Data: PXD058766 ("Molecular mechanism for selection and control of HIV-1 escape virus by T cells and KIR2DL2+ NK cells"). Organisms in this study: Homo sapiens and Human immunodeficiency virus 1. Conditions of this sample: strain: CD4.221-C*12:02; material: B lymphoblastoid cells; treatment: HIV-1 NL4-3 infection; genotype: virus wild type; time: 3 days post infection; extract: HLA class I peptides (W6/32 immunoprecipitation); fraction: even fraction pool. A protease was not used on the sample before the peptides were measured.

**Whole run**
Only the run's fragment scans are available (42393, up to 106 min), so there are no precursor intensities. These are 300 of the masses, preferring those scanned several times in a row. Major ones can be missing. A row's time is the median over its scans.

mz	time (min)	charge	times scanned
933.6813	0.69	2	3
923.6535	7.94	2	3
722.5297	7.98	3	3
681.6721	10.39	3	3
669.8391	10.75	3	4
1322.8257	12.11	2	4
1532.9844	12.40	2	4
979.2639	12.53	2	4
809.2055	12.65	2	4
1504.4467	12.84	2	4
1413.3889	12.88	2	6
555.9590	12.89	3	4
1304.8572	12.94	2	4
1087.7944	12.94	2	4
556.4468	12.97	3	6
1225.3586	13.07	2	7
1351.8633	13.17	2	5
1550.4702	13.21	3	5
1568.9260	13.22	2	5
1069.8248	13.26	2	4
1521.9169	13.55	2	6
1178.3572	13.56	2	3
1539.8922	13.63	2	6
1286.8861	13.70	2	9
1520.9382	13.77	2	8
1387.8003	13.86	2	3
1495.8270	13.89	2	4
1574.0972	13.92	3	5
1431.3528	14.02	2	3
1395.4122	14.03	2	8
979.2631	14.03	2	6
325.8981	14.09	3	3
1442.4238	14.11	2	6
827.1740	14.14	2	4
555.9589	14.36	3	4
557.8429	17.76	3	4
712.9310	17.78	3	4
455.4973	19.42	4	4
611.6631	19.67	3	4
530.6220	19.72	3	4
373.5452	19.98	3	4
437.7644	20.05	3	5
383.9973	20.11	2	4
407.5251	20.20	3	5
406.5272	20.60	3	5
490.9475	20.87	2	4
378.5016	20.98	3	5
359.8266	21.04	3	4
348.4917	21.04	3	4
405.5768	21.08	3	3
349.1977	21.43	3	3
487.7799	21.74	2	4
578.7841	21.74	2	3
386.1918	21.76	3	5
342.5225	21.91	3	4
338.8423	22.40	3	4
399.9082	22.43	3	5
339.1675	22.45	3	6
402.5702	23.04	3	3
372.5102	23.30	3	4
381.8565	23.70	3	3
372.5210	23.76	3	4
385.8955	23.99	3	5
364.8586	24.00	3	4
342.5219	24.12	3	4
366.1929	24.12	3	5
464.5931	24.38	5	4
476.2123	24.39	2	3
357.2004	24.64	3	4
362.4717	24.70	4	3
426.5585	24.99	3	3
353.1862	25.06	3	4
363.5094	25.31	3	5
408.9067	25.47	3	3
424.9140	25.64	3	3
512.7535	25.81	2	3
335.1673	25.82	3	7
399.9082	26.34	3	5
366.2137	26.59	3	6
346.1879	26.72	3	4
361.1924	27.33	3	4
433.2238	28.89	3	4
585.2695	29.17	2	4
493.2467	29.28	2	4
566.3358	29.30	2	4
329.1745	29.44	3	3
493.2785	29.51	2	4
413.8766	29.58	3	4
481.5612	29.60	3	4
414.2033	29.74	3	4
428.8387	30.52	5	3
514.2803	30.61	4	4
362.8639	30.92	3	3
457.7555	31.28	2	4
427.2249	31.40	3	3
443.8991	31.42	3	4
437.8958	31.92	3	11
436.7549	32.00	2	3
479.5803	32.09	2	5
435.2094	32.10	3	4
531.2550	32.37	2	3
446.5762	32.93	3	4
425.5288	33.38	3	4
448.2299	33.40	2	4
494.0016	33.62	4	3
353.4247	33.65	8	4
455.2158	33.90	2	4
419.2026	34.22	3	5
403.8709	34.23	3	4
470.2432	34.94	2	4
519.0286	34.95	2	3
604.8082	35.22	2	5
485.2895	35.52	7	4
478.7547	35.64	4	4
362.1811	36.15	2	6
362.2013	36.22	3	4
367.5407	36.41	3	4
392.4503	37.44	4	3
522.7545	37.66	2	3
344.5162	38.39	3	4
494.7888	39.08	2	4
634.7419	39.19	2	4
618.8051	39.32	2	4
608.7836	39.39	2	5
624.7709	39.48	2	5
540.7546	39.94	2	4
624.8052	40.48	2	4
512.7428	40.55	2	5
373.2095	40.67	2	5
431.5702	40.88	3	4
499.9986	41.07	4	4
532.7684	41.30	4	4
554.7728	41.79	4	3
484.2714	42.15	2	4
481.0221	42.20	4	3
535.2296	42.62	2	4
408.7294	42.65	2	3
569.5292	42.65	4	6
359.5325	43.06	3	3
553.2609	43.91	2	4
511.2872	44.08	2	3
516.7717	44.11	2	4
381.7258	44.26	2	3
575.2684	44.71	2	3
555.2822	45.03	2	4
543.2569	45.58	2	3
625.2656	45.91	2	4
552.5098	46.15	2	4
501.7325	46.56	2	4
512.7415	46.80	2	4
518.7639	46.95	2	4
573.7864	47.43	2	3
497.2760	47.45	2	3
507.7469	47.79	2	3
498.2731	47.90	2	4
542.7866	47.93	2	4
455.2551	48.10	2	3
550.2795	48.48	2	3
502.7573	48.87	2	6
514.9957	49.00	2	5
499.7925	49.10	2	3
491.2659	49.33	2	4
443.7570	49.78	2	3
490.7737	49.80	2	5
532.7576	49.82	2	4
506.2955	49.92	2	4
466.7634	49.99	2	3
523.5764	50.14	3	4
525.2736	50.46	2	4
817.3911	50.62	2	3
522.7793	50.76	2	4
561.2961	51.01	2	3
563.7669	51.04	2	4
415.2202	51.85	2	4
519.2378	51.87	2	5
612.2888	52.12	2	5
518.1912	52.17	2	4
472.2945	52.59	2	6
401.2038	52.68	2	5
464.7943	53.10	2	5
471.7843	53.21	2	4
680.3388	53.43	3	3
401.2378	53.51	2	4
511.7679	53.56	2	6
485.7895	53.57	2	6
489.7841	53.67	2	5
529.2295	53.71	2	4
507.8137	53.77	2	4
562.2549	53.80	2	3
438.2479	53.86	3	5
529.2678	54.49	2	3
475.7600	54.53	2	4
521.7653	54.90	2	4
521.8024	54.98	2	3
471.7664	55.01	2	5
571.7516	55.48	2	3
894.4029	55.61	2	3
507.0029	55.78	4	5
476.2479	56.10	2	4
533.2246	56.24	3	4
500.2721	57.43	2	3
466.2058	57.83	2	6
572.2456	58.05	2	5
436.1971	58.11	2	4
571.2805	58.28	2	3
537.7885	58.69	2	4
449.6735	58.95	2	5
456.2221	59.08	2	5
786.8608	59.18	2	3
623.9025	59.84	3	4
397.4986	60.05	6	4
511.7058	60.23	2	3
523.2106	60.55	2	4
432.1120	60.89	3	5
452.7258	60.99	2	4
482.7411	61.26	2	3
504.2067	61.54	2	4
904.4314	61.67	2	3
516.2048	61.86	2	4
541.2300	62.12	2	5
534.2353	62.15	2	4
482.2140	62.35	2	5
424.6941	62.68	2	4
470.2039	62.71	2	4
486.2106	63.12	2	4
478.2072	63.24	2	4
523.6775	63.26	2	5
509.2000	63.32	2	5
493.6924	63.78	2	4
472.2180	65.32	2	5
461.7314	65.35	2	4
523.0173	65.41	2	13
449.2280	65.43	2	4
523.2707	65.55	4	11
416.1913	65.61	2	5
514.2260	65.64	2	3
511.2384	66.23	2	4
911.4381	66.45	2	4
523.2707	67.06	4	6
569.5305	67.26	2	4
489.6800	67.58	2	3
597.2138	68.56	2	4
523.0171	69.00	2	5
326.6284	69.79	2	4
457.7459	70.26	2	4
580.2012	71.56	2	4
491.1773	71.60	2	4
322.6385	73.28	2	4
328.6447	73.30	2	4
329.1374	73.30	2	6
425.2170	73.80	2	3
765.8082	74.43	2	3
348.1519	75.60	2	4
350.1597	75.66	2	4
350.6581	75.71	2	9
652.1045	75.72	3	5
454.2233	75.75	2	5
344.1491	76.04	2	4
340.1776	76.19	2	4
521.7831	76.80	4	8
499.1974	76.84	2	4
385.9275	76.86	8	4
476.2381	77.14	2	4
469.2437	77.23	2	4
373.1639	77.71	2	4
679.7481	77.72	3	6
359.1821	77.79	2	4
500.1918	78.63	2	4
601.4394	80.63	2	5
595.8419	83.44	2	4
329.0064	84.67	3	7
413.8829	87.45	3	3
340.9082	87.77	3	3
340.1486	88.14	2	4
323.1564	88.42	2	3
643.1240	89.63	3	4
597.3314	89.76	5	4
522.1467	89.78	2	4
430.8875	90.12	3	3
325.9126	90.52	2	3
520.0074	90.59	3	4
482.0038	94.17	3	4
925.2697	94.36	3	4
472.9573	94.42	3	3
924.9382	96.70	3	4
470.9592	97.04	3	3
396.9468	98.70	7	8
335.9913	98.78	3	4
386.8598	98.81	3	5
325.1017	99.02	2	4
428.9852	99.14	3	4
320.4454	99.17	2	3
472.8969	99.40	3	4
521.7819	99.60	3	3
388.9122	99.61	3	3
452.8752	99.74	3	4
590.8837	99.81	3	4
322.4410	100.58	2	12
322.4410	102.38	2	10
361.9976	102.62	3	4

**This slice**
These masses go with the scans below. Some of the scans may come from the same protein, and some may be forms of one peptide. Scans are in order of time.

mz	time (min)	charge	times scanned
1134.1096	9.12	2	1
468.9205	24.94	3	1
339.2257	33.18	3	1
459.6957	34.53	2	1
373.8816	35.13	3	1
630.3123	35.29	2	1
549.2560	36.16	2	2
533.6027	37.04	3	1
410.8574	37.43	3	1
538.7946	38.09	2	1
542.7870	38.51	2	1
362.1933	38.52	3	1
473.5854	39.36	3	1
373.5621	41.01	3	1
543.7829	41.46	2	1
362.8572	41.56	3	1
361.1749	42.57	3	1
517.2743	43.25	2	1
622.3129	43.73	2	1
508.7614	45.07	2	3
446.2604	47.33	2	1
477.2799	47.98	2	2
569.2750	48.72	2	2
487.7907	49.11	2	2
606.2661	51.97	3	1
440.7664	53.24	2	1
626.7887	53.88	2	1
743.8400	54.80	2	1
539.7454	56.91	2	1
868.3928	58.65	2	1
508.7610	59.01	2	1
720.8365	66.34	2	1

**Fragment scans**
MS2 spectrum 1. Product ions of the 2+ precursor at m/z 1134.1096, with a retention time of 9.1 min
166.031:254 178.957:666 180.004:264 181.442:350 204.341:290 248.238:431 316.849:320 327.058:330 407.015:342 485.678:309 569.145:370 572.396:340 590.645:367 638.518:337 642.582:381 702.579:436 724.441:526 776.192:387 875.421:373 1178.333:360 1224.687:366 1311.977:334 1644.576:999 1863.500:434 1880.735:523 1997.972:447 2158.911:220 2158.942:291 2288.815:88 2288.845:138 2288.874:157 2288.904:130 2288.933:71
Fragment annotation: nothing assigned
Best match: not identified

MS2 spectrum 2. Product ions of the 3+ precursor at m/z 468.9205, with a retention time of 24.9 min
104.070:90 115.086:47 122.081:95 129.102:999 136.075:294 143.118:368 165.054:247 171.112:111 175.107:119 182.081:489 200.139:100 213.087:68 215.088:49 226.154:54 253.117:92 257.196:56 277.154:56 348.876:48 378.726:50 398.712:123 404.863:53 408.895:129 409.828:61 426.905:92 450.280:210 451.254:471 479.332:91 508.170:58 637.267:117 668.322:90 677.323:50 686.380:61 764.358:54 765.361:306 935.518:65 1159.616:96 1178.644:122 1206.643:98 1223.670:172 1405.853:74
Fragment annotation:
| m/z | ion |
|---|---|
| 182.081 | y(1) |
| 253.117 | y(2) |
| 200.139 | b(2) |
| 1223.670 | b(12) |
| 1206.643 | b(12)-NH3 |
| 136.075 | imm(Y) |
Best match: KAKPVNSKPDSAY
Estimated confidence: strong, 90%

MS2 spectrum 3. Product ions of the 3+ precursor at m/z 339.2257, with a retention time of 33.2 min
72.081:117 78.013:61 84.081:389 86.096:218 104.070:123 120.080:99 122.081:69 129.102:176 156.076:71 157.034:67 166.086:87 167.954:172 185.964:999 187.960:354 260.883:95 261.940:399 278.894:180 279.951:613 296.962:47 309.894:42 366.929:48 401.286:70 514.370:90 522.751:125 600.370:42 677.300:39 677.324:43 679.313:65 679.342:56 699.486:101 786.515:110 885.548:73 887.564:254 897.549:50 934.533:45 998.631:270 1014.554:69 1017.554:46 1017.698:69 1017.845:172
Fragment annotation:
| m/z | ion |
|---|---|
| 401.286 | y(3) |
| 514.370 | y(4) |
| 699.486 | y(6) |
| 786.515 | y(7) |
| 887.564 | y(8) |
| 84.081 | imm(K-NH3) |
| 86.096 | imm(L/I) |
Best match: KTSGKIRLL
Estimated confidence: strong, 90%

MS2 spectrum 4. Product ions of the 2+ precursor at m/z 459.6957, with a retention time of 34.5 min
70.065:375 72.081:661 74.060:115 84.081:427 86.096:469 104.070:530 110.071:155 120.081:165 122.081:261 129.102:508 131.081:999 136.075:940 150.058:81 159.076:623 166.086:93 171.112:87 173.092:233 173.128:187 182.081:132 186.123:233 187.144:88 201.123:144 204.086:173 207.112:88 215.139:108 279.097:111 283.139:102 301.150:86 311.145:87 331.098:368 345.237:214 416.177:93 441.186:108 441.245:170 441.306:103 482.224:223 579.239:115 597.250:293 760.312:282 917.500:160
Fragment annotation:
| m/z | ion |
|---|---|
| 182.081 | y(1) |
| 482.224 | y(4) |
| 597.250 | y(5) |
| 760.312 | y(6) |
| 416.177 | y(7)++ |
| 159.076 | b(2) |
| 279.097 | y(2)-H2O |
| 579.239 | y(5)-H2O |
| 131.081 | a(2) |
| 301.150 | internal DGK |
| 84.081 | imm(K-NH3) |
| 136.075 | imm(Y) |
Best match: SAYDGKDY
Estimated confidence: very strong, 99%

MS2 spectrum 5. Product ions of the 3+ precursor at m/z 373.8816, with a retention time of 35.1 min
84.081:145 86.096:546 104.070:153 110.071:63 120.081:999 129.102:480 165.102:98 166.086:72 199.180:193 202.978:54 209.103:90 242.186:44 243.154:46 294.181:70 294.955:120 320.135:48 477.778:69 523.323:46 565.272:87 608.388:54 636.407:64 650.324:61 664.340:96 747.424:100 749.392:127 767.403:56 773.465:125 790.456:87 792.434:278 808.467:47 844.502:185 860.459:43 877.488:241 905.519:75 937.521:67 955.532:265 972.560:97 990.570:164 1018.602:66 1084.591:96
Fragment annotation:
| m/z | ion |
|---|---|
| 166.086 | y(1) |
| 294.181 | y(2) |
| 523.323 | y(4) |
| 636.407 | y(5) |
| 773.465 | y(6) |
| 844.502 | y(7) |
| 972.560 | y(8) |
| 477.778 | b(8)++ |
| 955.532 | y(8)-NH3 |
| 937.521 | b(8)-NH3 |
| 209.103 | internal AH |
| 84.081 | imm(K-NH3) |
| 86.096 | imm(L/I) |
| 110.071 | imm(H) |
| 120.081 | imm(F) |
Best match: FQAHLTKKF
Estimated confidence: very strong, 99%

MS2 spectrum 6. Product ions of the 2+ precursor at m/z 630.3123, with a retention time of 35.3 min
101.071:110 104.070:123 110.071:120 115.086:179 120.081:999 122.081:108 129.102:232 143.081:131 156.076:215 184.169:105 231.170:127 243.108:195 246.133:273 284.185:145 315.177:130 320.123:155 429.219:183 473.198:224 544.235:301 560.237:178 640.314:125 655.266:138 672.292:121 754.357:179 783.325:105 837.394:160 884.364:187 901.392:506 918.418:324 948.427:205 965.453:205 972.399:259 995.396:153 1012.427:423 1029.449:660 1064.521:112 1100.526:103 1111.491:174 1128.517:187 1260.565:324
Fragment annotation:
| m/z | ion |
|---|---|
| 231.170 | y(2) |
| 315.177 | b(3) |
| 429.219 | b(4) |
| 640.314 | b(6) |
| 754.357 | b(7) |
| 901.392 | b(8) |
| 1029.449 | b(9) |
| 1128.517 | b(10) |
| 837.394 | b(8)-CH4SO |
| 884.364 | b(8)-NH3 |
| 965.453 | b(9)-CH4SO |
| 1012.427 | b(9)-NH3 |
| 1064.521 | b(10)-CH4SO |
| 1111.491 | b(10)-NH3 |
| 1100.526 | a(10) |
| 101.071 | imm(Q) |
Best match: SARNPNNM[Oxidation]QVL
Estimated confidence: very strong, 99%

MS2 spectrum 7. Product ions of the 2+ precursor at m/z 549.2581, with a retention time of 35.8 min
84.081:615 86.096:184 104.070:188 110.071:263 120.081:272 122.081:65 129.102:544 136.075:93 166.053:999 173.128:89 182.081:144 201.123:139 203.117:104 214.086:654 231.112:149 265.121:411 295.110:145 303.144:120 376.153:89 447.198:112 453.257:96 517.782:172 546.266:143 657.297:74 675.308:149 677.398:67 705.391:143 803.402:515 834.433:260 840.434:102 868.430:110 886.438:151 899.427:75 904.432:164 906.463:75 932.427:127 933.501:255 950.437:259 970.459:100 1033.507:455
Fragment annotation:
| m/z | ion |
|---|---|
| 303.144 | y(2) |
| 447.198 | y(4) |
| 546.266 | y(5) |
| 675.308 | y(6) |
| 803.402 | y(7) |
| 950.437 | y(8) |
| 295.110 | b(2) |
| 932.427 | b(8) |
| 657.297 | y(6)-H2O |
| 886.438 | y(8)-CH4SO |
| 231.112 | b(2)-CH4SO |
| 868.430 | b(8)-CH4SO |
| 904.432 | a(8) |
| 84.081 | imm(K-NH3) |
| 110.071 | imm(H) |
| 120.081 | imm(F) |
Best match: FM[Oxidation]KEVGSHF
Estimated confidence: very strong, 99%

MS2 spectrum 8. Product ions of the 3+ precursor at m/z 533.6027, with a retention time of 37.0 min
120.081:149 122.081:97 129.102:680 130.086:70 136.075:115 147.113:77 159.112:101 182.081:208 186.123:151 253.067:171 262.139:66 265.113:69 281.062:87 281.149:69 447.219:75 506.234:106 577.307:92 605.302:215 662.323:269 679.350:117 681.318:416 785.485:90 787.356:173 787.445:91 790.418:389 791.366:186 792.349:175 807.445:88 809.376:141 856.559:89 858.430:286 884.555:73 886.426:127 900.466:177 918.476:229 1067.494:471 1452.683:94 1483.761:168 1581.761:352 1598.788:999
Fragment annotation:
| m/z | ion |
|---|---|
| 147.113 | y(1) |
| 262.139 | y(2) |
| 447.219 | y(4) |
| 681.318 | y(6) |
| 809.376 | y(7) |
| 1483.761 | y(13) |
| 506.234 | b(4) |
| 605.302 | b(5) |
| 662.323 | b(6) |
| 790.418 | b(7) |
| 918.476 | b(8) |
| 1452.683 | b(13) |
| 129.102 | y(1)-H2O |
| 130.086 | y(1)-NH3 |
| 791.366 | y(7)-H2O |
| 792.349 | y(7)-NH3 |
| 900.466 | b(8)-H2O |
| 577.307 | a(5) |
| 1598.788 | p |
| 120.081 | imm(F) |
Best match: DRSFVGKQFSANDK
Estimated confidence: very strong, 99%

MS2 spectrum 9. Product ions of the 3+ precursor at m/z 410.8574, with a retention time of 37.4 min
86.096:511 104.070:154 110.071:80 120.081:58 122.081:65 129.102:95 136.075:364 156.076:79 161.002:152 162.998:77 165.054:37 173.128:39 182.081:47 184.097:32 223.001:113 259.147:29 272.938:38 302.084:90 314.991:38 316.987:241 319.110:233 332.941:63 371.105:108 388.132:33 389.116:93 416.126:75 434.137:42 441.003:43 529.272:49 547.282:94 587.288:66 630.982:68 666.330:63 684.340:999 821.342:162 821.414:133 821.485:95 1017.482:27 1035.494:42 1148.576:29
Fragment annotation:
| m/z | ion |
|---|---|
| 156.076 | y(1) |
| 684.340 | y(5) |
| 319.110 | b(4) |
| 434.137 | b(5) |
| 666.330 | y(5)-H2O |
| 416.126 | b(5)-H2O |
| 86.096 | imm(L/I) |
| 110.071 | imm(H) |
Best match: GACSDIWKVDH
Estimated confidence: very weak, 30%
Could also be: another sequence or form - moderate, 70%

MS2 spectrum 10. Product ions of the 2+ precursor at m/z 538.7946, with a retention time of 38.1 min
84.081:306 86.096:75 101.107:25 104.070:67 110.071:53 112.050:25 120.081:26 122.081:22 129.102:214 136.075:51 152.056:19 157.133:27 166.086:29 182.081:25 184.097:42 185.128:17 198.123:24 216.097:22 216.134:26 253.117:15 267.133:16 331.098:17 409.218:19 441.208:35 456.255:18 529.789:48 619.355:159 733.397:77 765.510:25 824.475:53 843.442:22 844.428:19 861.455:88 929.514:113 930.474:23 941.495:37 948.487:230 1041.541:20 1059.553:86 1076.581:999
Fragment annotation:
| m/z | ion |
|---|---|
| 166.086 | y(1) |
| 253.117 | y(2) |
| 409.218 | y(3) |
| 619.355 | y(5) |
| 733.397 | y(6) |
| 861.455 | y(7) |
| 948.487 | y(8) |
| 216.134 | b(2) |
| 824.475 | b(7) |
| 456.255 | b(8)++ |
| 843.442 | y(7)-H2O |
| 844.428 | y(7)-NH3 |
| 930.474 | y(8)-H2O |
| 198.123 | b(2)-H2O |
| 441.208 | b(4)-NH3 |
| 101.107 | a(1) |
| 529.789 | p-H2O++ |
| 1076.581 | p |
| 84.081 | imm(K-NH3) |
| 86.096 | imm(L/I) |
| 120.081 | imm(F) |
Best match: KSQNPLRSF
Estimated confidence: very strong, 99%

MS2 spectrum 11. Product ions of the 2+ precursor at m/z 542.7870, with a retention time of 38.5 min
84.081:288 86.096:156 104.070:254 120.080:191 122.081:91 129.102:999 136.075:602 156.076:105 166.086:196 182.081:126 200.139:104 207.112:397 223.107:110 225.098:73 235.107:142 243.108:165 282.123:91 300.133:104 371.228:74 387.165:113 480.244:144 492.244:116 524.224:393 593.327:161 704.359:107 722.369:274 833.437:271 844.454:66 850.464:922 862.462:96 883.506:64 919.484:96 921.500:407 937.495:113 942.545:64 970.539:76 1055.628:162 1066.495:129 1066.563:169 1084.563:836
Fragment annotation:
| m/z | ion |
|---|---|
| 166.086 | y(1) |
| 223.107 | y(2) |
| 480.244 | y(4) |
| 593.327 | y(5) |
| 722.369 | y(6) |
| 850.464 | y(7) |
| 921.500 | y(8) |
| 235.107 | b(2) |
| 492.244 | b(4) |
| 862.462 | b(7) |
| 919.484 | b(8) |
| 704.359 | y(6)-H2O |
| 833.437 | y(7)-NH3 |
| 844.454 | b(7)-H2O |
| 207.112 | a(2) |
| 1084.563 | p |
| 200.139 | internal AK |
| 371.228 | internal KEL |
| 84.081 | imm(K-NH3) |
| 86.096 | imm(L/I) |
| 120.080 | imm(F) |
| 136.075 | imm(Y) |
Best match: YAKELKEGF
Estimated confidence: very strong, 99%

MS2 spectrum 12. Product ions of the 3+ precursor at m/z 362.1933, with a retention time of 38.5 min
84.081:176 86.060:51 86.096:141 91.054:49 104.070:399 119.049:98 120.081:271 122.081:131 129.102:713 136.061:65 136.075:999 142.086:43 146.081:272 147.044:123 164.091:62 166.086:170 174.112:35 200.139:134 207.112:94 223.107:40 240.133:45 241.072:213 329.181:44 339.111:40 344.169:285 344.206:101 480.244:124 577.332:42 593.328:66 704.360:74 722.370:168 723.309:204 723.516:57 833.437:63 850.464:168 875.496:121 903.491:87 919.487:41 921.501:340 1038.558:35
The same neutral mass as scan 11, at another charge and at about the same time. Recurring here: that scan's b(8), y(1), y(2), y(4), y(5), y(6), y(7) and y(8).
Fragment annotation:
| m/z | ion |
|---|---|
| 166.086 | y(1) |
| 223.107 | y(2) |
| 480.244 | y(4) |
| 593.328 | y(5) |
| 722.370 | y(6) |
| 850.464 | y(7) |
| 921.501 | y(8) |
| 919.487 | b(8) |
| 704.360 | y(6)-H2O |
| 833.437 | y(7)-NH3 |
| 903.491 | y(8)-H2O |
| 207.112 | a(2) |
| 200.139 | internal AK |
| 329.181 | internal AKE |
| 84.081 | imm(K-NH3) |
| 86.096 | imm(L/I) |
| 120.081 | imm(F) |
| 136.075 | imm(Y) |
Best match: YAKELKEGF
Estimated confidence: very strong, 99%

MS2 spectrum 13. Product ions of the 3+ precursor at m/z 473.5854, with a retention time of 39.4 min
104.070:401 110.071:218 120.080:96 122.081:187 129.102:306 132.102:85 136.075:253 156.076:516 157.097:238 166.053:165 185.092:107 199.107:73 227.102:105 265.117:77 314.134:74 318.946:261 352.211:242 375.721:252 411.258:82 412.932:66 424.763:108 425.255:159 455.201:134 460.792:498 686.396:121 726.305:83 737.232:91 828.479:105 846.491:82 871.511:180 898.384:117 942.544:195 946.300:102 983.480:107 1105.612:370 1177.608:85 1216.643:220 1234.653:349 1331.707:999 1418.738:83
Fragment annotation:
| m/z | ion |
|---|---|
| 156.076 | y(1) |
| 686.396 | y(6) |
| 871.511 | y(8) |
| 942.544 | y(9) |
| 1105.612 | y(10) |
| 1234.653 | y(11) |
| 1331.707 | y(12) |
| 185.092 | b(2) |
| 314.134 | b(3) |
| 1216.643 | y(11)-H2O |
| 157.097 | a(2) |
| 1418.738 | p |
| 199.107 | internal PE-CO |
| 227.102 | internal PE |
| 110.071 | imm(H) |
| 120.080 | imm(F) |
| 136.075 | imm(Y) |
Best match: SPEYAGKAFKALH
Estimated confidence: very strong, 99%

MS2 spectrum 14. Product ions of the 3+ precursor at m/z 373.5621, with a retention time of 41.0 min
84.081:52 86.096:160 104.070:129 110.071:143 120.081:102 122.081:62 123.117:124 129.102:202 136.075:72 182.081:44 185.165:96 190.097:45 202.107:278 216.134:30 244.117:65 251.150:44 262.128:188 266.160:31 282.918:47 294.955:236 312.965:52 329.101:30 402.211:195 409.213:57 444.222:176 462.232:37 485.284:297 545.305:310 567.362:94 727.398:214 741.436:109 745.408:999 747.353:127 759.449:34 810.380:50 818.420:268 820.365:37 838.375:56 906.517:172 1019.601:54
Fragment annotation:
| m/z | ion |
|---|---|
| 906.517 | y(7) |
| 1019.601 | y(8) |
| 185.165 | a(2) |
| 84.081 | imm(K-NH3) |
| 86.096 | imm(L/I) |
| 110.071 | imm(H) |
| 120.081 | imm(F) |
Best match: VIHKIFSKF
Estimated confidence: strong, 90%

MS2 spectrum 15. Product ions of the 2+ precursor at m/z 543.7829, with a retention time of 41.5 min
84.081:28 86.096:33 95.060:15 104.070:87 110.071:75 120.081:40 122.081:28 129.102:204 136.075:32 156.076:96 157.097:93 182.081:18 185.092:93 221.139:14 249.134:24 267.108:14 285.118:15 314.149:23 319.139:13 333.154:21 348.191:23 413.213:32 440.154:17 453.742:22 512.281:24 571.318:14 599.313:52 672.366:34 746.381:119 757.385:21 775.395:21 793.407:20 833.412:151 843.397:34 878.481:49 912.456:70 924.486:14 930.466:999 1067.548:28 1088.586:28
Fragment annotation:
| m/z | ion |
|---|---|
| 156.076 | y(1) |
| 285.118 | y(2) |
| 413.213 | y(3) |
| 512.281 | y(4) |
| 599.313 | y(5) |
| 746.381 | y(6) |
| 833.412 | y(7) |
| 930.466 | y(8) |
| 157.097 | b(2) |
| 267.108 | y(2)-H2O |
| 912.456 | y(8)-H2O |
| 129.102 | a(2) |
| 185.092 | internal PS |
| 84.081 | imm(K-NH3) |
| 110.071 | imm(H) |
| 120.081 | imm(F) |
Best match: GVPSFSVKEH
Estimated confidence: very strong, 99%

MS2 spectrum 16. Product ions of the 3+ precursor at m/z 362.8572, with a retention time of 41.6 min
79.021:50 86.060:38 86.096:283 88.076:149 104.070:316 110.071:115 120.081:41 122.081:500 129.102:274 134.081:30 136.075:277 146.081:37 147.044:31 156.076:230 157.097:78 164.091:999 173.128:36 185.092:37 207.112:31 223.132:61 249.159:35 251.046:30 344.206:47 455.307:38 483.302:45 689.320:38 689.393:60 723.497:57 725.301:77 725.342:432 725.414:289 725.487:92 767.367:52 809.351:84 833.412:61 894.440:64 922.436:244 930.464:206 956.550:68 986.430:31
The same neutral mass as scan 15, in a different charge state and at about the same time. The peaks in common include scan 15's b(2), y(1), y(7) and y(8).
Fragment annotation:
| m/z | ion |
|---|---|
| 156.076 | y(1) |
| 207.112 | y(3)++ |
| 833.412 | y(7) |
| 930.464 | y(8) |
| 157.097 | b(2) |
| 129.102 | a(2) |
| 110.071 | imm(H) |
| 120.081 | imm(F) |
Best match: GVPSFSVKEH
Estimated confidence: strong, 90%

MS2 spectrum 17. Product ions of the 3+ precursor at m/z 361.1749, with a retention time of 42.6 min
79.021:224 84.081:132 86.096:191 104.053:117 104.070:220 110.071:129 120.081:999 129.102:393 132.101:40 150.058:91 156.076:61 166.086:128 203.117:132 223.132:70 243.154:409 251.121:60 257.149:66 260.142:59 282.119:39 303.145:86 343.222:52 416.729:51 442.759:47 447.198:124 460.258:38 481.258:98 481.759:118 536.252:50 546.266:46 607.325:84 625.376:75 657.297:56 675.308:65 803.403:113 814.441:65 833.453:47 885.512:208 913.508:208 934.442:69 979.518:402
Compared with scan 7, this peptide measures about 16.00 Da lighter. The peaks in common include that scan's y(2), y(4), y(5), y(6) and y(7). Shifted by that mass: that scan's y(8) to 934.442.
Fragment annotation:
| m/z | ion |
|---|---|
| 166.086 | y(1) |
| 303.145 | y(2) |
| 447.198 | y(4) |
| 546.266 | y(5) |
| 675.308 | y(6) |
| 803.403 | y(7) |
| 934.442 | y(8) |
| 536.252 | b(4) |
| 657.297 | y(6)-H2O |
| 251.121 | a(2) |
| 282.119 | internal GSH |
| 84.081 | imm(K-NH3) |
| 104.053 | imm(M) |
| 110.071 | imm(H) |
| 120.081 | imm(F) |
Best match: FMKEVGSHF
Estimated confidence: very strong, 99%

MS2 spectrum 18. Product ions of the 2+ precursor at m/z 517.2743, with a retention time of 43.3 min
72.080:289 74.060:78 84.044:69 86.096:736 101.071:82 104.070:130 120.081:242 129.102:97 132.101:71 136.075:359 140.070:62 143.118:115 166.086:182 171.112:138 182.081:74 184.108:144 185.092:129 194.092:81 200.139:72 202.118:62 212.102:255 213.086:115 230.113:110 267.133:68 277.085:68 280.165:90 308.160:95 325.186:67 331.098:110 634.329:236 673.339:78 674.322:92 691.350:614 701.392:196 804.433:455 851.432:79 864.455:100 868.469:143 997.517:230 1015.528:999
Fragment annotation:
| m/z | ion |
|---|---|
| 166.086 | y(1) |
| 267.133 | y(2) |
| 634.329 | y(5) |
| 691.350 | y(6) |
| 804.433 | y(7) |
| 230.113 | b(2) |
| 868.469 | b(8) |
| 673.339 | y(6)-H2O |
| 674.322 | y(6)-NH3 |
| 212.102 | b(2)-H2O |
| 213.086 | b(2)-NH3 |
| 325.186 | b(3)-H2O |
| 851.432 | b(8)-NH3 |
| 101.071 | a(1) |
| 202.118 | a(2) |
| 143.118 | internal IG-CO |
| 171.112 | internal IG |
| 74.060 | imm(T) |
| 84.044 | imm(Q-NH3) |
| 86.096 | imm(L/I) |
| 120.081 | imm(F) |
Best match: QTIGPRNTF
Estimated confidence: very strong, 99%

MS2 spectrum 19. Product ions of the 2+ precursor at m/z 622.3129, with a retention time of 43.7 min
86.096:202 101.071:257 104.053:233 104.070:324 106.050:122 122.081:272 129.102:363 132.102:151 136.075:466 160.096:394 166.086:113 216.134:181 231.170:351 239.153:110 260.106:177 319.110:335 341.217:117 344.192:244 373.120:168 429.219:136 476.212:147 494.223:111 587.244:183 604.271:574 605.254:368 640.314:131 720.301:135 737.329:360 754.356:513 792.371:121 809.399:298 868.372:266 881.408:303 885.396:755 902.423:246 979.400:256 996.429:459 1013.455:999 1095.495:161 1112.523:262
Compared with scan 6, the neutral mass is about 16.00 Da lighter. Recurring here: scan 6's b(4), b(6), b(7) and y(2). Moved by the same mass: that scan's b(8) to 885.396, b(9) to 1013.455, b(10) to 1112.523.
Fragment annotation:
| m/z | ion |
|---|---|
| 132.102 | y(1) |
| 231.170 | y(2) |
| 429.219 | b(4) |
| 640.314 | b(6) |
| 754.356 | b(7) |
| 885.396 | b(8) |
| 1013.455 | b(9) |
| 1112.523 | b(10) |
| 341.217 | y(3)-H2O |
| 737.329 | b(7)-NH3 |
| 868.372 | b(8)-NH3 |
| 996.429 | b(9)-NH3 |
| 1095.495 | b(10)-NH3 |
| 260.106 | internal MQ |
| 86.096 | imm(L/I) |
| 101.071 | imm(Q) |
| 104.053 | imm(M) |
Best match: SARNPNNMQVL
Estimated confidence: very strong, 99%

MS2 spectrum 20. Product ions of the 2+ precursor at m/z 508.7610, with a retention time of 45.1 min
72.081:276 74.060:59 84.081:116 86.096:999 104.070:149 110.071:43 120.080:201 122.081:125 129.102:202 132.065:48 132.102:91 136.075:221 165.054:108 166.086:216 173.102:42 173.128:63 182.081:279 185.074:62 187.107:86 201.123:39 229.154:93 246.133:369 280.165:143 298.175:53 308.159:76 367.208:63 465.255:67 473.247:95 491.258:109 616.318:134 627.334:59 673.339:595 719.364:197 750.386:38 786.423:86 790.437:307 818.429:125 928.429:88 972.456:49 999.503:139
Fragment annotation:
| m/z | ion |
|---|---|
| 166.086 | y(1) |
| 750.386 | b(7) |
| 616.318 | y(5)-H2O |
| 673.339 | y(6)-H2O |
| 786.423 | y(7)-H2O |
| 308.159 | b(3)-H2O |
| 298.175 | a(3) |
| 74.060 | imm(T) |
| 86.096 | imm(L/I) |
| 120.080 | imm(F) |
Best match: [Gln->pyro-Glu]-QTIGPRNTF
Estimated confidence: strong, 85%
Could also be: another sequence or form - very weak, 15%

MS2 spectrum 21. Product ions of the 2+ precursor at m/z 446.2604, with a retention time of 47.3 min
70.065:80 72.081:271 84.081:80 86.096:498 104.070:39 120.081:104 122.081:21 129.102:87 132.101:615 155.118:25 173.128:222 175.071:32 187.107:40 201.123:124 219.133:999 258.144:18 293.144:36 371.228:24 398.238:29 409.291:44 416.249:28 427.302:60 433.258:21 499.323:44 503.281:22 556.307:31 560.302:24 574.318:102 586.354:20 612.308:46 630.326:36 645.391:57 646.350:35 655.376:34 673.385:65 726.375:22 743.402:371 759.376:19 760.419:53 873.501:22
Fragment annotation:
| m/z | ion |
|---|---|
| 132.101 | y(1) |
| 219.133 | y(2) |
| 175.071 | b(2) |
| 416.249 | b(4) |
| 503.281 | b(5) |
| 574.318 | b(6) |
| 673.385 | b(7) |
| 760.419 | b(8) |
| 201.123 | y(2)-H2O |
| 371.228 | y(4)-H2O |
| 398.238 | b(4)-H2O |
| 556.307 | b(6)-H2O |
| 655.376 | b(7)-H2O |
| 645.391 | a(7) |
| 187.107 | internal VS |
| 258.144 | internal SAV |
| 72.081 | imm(V) |
| 84.081 | imm(K-NH3) |
| 86.096 | imm(L/I) |
Best match: SSKLSAVSL
Estimated confidence: very strong, 99%

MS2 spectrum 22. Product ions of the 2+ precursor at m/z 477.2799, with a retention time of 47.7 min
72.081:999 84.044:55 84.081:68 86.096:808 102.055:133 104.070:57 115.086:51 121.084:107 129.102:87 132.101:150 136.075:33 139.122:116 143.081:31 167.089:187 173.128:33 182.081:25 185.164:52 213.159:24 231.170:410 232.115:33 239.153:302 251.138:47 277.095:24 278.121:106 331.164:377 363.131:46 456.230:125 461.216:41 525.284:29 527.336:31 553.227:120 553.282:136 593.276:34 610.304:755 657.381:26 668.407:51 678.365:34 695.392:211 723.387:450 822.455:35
Fragment annotation:
| m/z | ion |
|---|---|
| 132.101 | y(1) |
| 231.170 | y(2) |
| 456.230 | b(4) |
| 553.282 | b(5) |
| 610.304 | b(6) |
| 723.387 | b(7) |
| 822.455 | b(8) |
| 213.159 | y(2)-H2O |
| 593.276 | b(6)-NH3 |
| 525.284 | a(5) |
| 695.392 | a(7) |
| 72.081 | imm(V) |
| 86.096 | imm(L/I) |
Best match: RANNPGIVL
Estimated confidence: strong, 95%

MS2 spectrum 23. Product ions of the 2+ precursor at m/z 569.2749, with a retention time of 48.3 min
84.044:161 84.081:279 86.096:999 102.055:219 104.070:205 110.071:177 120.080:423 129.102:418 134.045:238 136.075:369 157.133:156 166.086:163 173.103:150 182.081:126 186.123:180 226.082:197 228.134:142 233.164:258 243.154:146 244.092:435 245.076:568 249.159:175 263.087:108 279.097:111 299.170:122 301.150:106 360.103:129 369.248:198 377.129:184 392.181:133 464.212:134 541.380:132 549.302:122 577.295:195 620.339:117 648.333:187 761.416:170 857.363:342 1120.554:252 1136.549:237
Fragment annotation:
| m/z | ion |
|---|---|
| 134.045 | y(1) |
| 263.087 | y(2) |
| 377.129 | y(3) |
| 186.123 | b(2) |
| 301.150 | b(3) |
| 464.212 | b(4) |
| 577.295 | b(5) |
| 648.333 | b(6) |
| 761.416 | b(7) |
| 245.076 | y(2)-H2O |
| 360.103 | y(3)-NH3 |
| 549.302 | a(5) |
| 620.339 | a(6) |
| 299.170 | internal ALN |
| 392.181 | internal DYI |
| 84.044 | imm(E-H2O) |
| 84.081 | imm(K-NH3) |
| 86.096 | imm(L/I) |
| 102.055 | imm(E) |
| 136.075 | imm(Y) |
Best match: GKDYIALNED
Estimated confidence: weak, 50%
Could also be: GKDYLALNED - weak, 50%
Leucine and isoleucine cannot be told apart here.

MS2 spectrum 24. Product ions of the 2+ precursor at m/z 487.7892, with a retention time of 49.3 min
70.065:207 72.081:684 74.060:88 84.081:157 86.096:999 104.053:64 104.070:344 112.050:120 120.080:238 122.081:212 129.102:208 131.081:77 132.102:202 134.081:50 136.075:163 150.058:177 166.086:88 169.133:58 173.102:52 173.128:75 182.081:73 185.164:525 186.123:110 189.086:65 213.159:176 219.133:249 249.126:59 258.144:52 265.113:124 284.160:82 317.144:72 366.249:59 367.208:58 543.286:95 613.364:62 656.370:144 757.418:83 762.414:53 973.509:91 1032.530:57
Fragment annotation:
| m/z | ion |
|---|---|
| 150.058 | y(1) |
| 249.126 | y(2) |
| 762.414 | y(7) |
| 213.159 | b(2) |
| 613.364 | b(6) |
| 185.164 | a(2) |
| 186.123 | internal GK |
| 72.081 | imm(V) |
| 74.060 | imm(T) |
| 84.081 | imm(K-NH3) |
| 86.096 | imm(L/I) |
| 104.053 | imm(M) |
Best match: VLNGKTIVM
Estimated confidence: very strong, 98%

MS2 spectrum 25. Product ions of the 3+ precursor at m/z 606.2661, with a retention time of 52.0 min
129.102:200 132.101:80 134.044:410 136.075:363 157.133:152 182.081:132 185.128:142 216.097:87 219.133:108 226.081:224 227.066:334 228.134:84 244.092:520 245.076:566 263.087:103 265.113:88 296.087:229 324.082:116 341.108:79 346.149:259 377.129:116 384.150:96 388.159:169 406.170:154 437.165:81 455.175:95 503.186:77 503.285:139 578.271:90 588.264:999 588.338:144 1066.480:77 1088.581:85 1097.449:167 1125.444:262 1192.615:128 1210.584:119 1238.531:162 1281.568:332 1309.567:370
Fragment annotation:
| m/z | ion |
|---|---|
| 134.044 | y(1) |
| 263.087 | y(2) |
| 377.129 | y(3) |
| 244.092 | b(2) |
| 245.076 | y(2)-H2O |
| 226.081 | b(2)-H2O |
| 227.066 | b(2)-NH3 |
| 384.150 | b(4)-H2O |
| 1125.444 | b(10)-H2O |
| 1238.531 | b(11)-H2O |
| 1309.567 | b(12)-H2O |
| 216.097 | a(2) |
| 157.133 | internal IA-CO |
| 185.128 | internal IA |
| 228.134 | internal LN |
| 437.165 | internal SAYD |
| 136.075 | imm(Y) |
Best match: DQSAYDGKDYIALNED
Estimated confidence: strong, 90%

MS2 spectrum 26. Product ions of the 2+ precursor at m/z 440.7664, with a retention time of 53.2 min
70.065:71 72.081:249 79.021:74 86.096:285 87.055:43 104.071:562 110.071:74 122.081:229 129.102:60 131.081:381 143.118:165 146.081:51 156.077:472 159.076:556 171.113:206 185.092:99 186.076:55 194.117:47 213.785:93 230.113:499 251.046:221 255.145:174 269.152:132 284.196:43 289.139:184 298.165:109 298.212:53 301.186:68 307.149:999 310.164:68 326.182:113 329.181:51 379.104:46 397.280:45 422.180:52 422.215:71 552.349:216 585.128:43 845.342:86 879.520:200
Fragment annotation:
| m/z | ion |
|---|---|
| 156.077 | y(1) |
| 255.145 | y(2) |
| 326.182 | y(3) |
| 552.349 | y(5) |
| 159.076 | b(2) |
| 230.113 | b(3) |
| 329.181 | b(4) |
| 131.081 | a(2) |
| 301.186 | a(4) |
| 143.118 | internal AV-CO |
| 171.113 | internal AV |
| 284.196 | internal AVL |
| 298.212 | internal LLA |
| 397.280 | internal AVLL |
| 72.081 | imm(V) |
| 86.096 | imm(L/I) |
| 110.071 | imm(H) |
Best match: SAAVLLAVH
Estimated confidence: very strong, 99%

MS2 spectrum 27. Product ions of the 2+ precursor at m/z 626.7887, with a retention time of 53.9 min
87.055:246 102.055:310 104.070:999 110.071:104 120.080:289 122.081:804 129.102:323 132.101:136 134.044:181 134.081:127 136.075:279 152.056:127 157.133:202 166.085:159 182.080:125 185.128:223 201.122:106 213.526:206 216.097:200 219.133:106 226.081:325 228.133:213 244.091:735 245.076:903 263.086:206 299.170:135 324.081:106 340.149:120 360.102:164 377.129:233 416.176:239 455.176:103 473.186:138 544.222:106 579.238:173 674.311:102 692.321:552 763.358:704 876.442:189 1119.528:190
Fragment annotation:
| m/z | ion |
|---|---|
| 134.044 | y(1) |
| 263.086 | y(2) |
| 377.129 | y(3) |
| 416.176 | b(4) |
| 579.238 | b(5) |
| 692.321 | b(6) |
| 763.358 | b(7) |
| 876.442 | b(8) |
| 1119.528 | b(10) |
| 245.076 | y(2)-H2O |
| 360.102 | y(3)-NH3 |
| 473.186 | y(4)-NH3 |
| 544.222 | y(5)-NH3 |
| 674.311 | b(6)-H2O |
| 157.133 | internal IA-CO |
| 185.128 | internal IA |
| 216.097 | internal NE-CO |
| 226.081 | internal NE-H2O |
| 228.133 | internal LN |
| 244.091 | internal NE |
| 299.170 | internal ALN |
| 87.055 | imm(N) |
| 102.055 | imm(E) |
| 136.075 | imm(Y) |
Best match: DGKDYIALNED
Estimated confidence: weak, 50%
Could also be: DGKDYLALNED - weak, 50%
Leucine and isoleucine cannot be told apart here.

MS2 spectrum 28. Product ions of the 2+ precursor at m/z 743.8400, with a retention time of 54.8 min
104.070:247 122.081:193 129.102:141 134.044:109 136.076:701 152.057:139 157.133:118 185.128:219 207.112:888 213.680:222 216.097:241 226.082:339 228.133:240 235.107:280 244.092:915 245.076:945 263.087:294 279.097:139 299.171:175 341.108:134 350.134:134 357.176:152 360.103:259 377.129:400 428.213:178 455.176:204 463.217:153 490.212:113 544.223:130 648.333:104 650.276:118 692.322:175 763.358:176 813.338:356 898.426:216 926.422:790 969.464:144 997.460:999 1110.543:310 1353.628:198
Fragment annotation:
| m/z | ion |
|---|---|
| 134.044 | y(1) |
| 263.087 | y(2) |
| 377.129 | y(3) |
| 490.212 | y(4) |
| 235.107 | b(2) |
| 350.134 | b(3) |
| 650.276 | b(6) |
| 813.338 | b(7) |
| 926.422 | b(8) |
| 997.460 | b(9) |
| 1110.543 | b(10) |
| 1353.628 | b(12) |
| 245.076 | y(2)-H2O |
| 360.103 | y(3)-NH3 |
| 544.223 | y(5)-NH3 |
| 207.112 | a(2) |
| 898.426 | a(8) |
| 969.464 | a(9) |
| 157.133 | internal IA-CO |
| 185.128 | internal IA |
| 216.097 | internal NE-CO |
| 226.082 | internal NE-H2O |
| 228.133 | internal LN |
| 244.092 | internal NE |
| 279.097 | internal YD |
| 299.171 | internal ALN |
| 357.176 | internal LNE |
| 428.213 | internal ALNE |
| 463.217 | internal DYIA |
| 136.076 | imm(Y) |
Best match: AYDGKDYIALNED
Estimated confidence: weak, 50%
Could also be: AYDGKDYLALNED - weak, 50%
Leucine and isoleucine cannot be told apart here.

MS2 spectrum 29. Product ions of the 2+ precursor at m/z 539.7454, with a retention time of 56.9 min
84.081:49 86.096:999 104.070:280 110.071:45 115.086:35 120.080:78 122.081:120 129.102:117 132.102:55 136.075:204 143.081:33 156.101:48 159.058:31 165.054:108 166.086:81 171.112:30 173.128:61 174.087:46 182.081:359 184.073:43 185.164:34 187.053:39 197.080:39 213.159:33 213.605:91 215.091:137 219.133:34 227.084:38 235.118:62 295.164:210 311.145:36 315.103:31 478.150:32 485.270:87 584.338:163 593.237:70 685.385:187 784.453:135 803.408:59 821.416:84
Fragment annotation: nothing assigned
Best match: no reliable match

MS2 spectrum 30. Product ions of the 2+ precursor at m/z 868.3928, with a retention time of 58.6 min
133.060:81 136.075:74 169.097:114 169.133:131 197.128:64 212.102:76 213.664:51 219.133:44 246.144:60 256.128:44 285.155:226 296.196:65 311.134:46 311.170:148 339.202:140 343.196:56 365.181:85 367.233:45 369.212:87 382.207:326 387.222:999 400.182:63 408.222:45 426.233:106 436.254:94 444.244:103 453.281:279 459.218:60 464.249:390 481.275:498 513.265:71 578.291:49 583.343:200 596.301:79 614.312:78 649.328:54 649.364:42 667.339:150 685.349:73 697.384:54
Fragment annotation:
| m/z | ion |
|---|---|
| 133.060 | y(1) |
| 246.144 | y(2) |
| 136.075 | imm(Y) |
Best match: YDQSAYDGKDYIALN
Estimated confidence: weak, 60%
Could also be: another sequence or form - weak, 40%

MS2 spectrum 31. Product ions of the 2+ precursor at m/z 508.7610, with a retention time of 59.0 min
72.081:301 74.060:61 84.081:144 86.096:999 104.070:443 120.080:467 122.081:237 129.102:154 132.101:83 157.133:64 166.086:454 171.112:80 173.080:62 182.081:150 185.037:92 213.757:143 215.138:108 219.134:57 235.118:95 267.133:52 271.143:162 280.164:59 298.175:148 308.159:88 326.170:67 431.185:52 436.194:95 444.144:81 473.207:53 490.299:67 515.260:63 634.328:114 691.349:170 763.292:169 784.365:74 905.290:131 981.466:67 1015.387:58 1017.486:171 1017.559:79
Against scan 18, the neutral mass is about 17.03 Da lighter. Shared peaks include scan 18's y(1), y(2), y(5) and y(6).
Fragment annotation:
| m/z | ion |
|---|---|
| 166.086 | y(1) |
| 267.133 | y(2) |
| 634.328 | y(5) |
| 691.349 | y(6) |
| 326.170 | b(3) |
| 308.159 | b(3)-H2O |
| 298.175 | a(3) |
| 171.112 | internal IG |
| 215.138 | internal TI |
| 74.060 | imm(T) |
| 86.096 | imm(L/I) |
| 120.080 | imm(F) |
Best match: [Gln->pyro-Glu]-QTIGPRNTF
Estimated confidence: very strong, 98%

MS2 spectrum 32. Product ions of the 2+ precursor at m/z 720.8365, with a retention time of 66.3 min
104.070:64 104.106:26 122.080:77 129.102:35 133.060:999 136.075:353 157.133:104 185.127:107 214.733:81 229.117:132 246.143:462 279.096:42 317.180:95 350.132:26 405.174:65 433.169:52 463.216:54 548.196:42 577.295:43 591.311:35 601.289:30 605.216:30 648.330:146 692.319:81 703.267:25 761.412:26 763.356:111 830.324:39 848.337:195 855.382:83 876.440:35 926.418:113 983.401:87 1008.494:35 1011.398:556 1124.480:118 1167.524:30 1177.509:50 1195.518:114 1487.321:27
Fragment annotation:
| m/z | ion |
|---|---|
| 133.060 | y(1) |
| 246.143 | y(2) |
| 317.180 | y(3) |
| 1008.494 | y(9) |
| 433.169 | b(4) |
| 548.196 | b(5) |
| 605.216 | b(6) |
| 848.337 | b(8) |
| 1011.398 | b(9) |
| 1124.480 | b(10) |
| 1195.518 | b(11) |
| 229.117 | y(2)-NH3 |
| 876.440 | y(8)-NH3 |
| 830.324 | b(8)-H2O |
| 1177.509 | b(11)-H2O |
| 405.174 | a(4) |
| 983.401 | a(9) |
| 1167.524 | a(11) |
| 157.133 | internal IA-CO |
| 185.127 | internal IA |
| 279.096 | internal YD |
| 350.132 | internal AYD |
| 463.216 | internal DYIA |
| 136.075 | imm(Y) |
Best match: [Gln->pyro-Glu]-QSAYDGKDYIALN
Estimated confidence: very strong, 99%

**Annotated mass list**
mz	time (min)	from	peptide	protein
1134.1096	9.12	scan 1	no label	-
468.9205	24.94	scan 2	KAKPVNSKPDSAY	ACSL3
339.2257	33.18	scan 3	KTSGKIRLL	RANBP2
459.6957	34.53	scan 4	SAYDGKDY	HLA-C
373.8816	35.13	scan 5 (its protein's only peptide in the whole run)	FQAHLTKKF	AAR2 (rests on one peptide)
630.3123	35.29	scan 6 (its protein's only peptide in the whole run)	SARNPNNM[Oxidation]QVL	INTS1 (rests on one peptide)
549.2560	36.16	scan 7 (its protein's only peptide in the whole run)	FM[Oxidation]KEVGSHF	SOAT1 (rests on one peptide)
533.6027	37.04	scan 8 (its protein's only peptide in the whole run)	DRSFVGKQFSANDK	PGM1 (rests on one peptide)
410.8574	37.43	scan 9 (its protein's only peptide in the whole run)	GACSDIWKVDH (only a guess)	ZNF350, if the peptide is right (rests on one peptide)
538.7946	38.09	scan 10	KSQNPLRSF	DDX56
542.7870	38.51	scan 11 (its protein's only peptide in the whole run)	YAKELKEGF	IPO5 (rests on one peptide)
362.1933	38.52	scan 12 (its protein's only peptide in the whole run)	YAKELKEGF	IPO5 (rests on one peptide)
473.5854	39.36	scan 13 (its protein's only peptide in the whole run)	SPEYAGKAFKALH	LEMD3 (rests on one peptide)
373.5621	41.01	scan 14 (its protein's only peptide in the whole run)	VIHKIFSKF	EIF3B (rests on one peptide)
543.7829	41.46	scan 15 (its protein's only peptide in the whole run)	GVPSFSVKEH	MDM2 (rests on one peptide)
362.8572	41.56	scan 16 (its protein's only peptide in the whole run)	GVPSFSVKEH	MDM2 (rests on one peptide)
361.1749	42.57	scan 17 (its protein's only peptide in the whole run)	FMKEVGSHF	SOAT1 (rests on one peptide)
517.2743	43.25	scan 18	QTIGPRNTF	RANBP2
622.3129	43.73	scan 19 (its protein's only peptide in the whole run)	SARNPNNMQVL	INTS1 (rests on one peptide)
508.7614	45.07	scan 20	[Gln->pyro-Glu]-QTIGPRNTF	RANBP2
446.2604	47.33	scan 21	SSKLSAVSL	SNX17
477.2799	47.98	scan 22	RANNPGIVL	DDX56
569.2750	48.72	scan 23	GKDYIALNED (I or L uncertain)	HLA-C (or a close relative)
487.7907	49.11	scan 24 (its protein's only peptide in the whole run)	VLNGKTIVM	DCTN5 (rests on one peptide)
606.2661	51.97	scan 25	DQSAYDGKDYIALNED	HLA-C
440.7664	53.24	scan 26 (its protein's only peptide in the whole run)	SAAVLLAVH	SHARPIN (rests on one peptide)
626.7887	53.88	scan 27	DGKDYIALNED (I or L uncertain)	HLA-C (or a close relative)
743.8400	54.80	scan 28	AYDGKDYIALNED (I or L uncertain)	HLA-C (or a close relative)
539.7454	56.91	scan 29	no label	-
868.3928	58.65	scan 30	YDQSAYDGKDYIALN (uncertain)	HLA-C, if the peptide is right
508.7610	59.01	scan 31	[Gln->pyro-Glu]-QTIGPRNTF	RANBP2
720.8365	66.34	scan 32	[Gln->pyro-Glu]-QSAYDGKDYIALN	HLA-C

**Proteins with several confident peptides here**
- Scans 3, 18, 20 and 31: 2 peptides of E3 SUMO-protein ligase RanBP2 (RANBP2, P49792). These scans cover residues 1091-1099 and 1225-1233 of its 3224 residues.
- Scans 4, 23, 25, 27, 28 and 32: 6 peptides of HLA class I histocompatibility antigen, C alpha chain (HLA-C, P10321). These scans cover residues 138-153 of its 366 residues. 3 of the peptides could also come from a close relative. Scan 30 may belong here too.
- Scans 10 and 22: 2 peptides of Probable ATP-dependent RNA helicase DDX56 (DDX56, Q9NY93). These scans cover residues 378-386 and 525-533 of its 547 residues.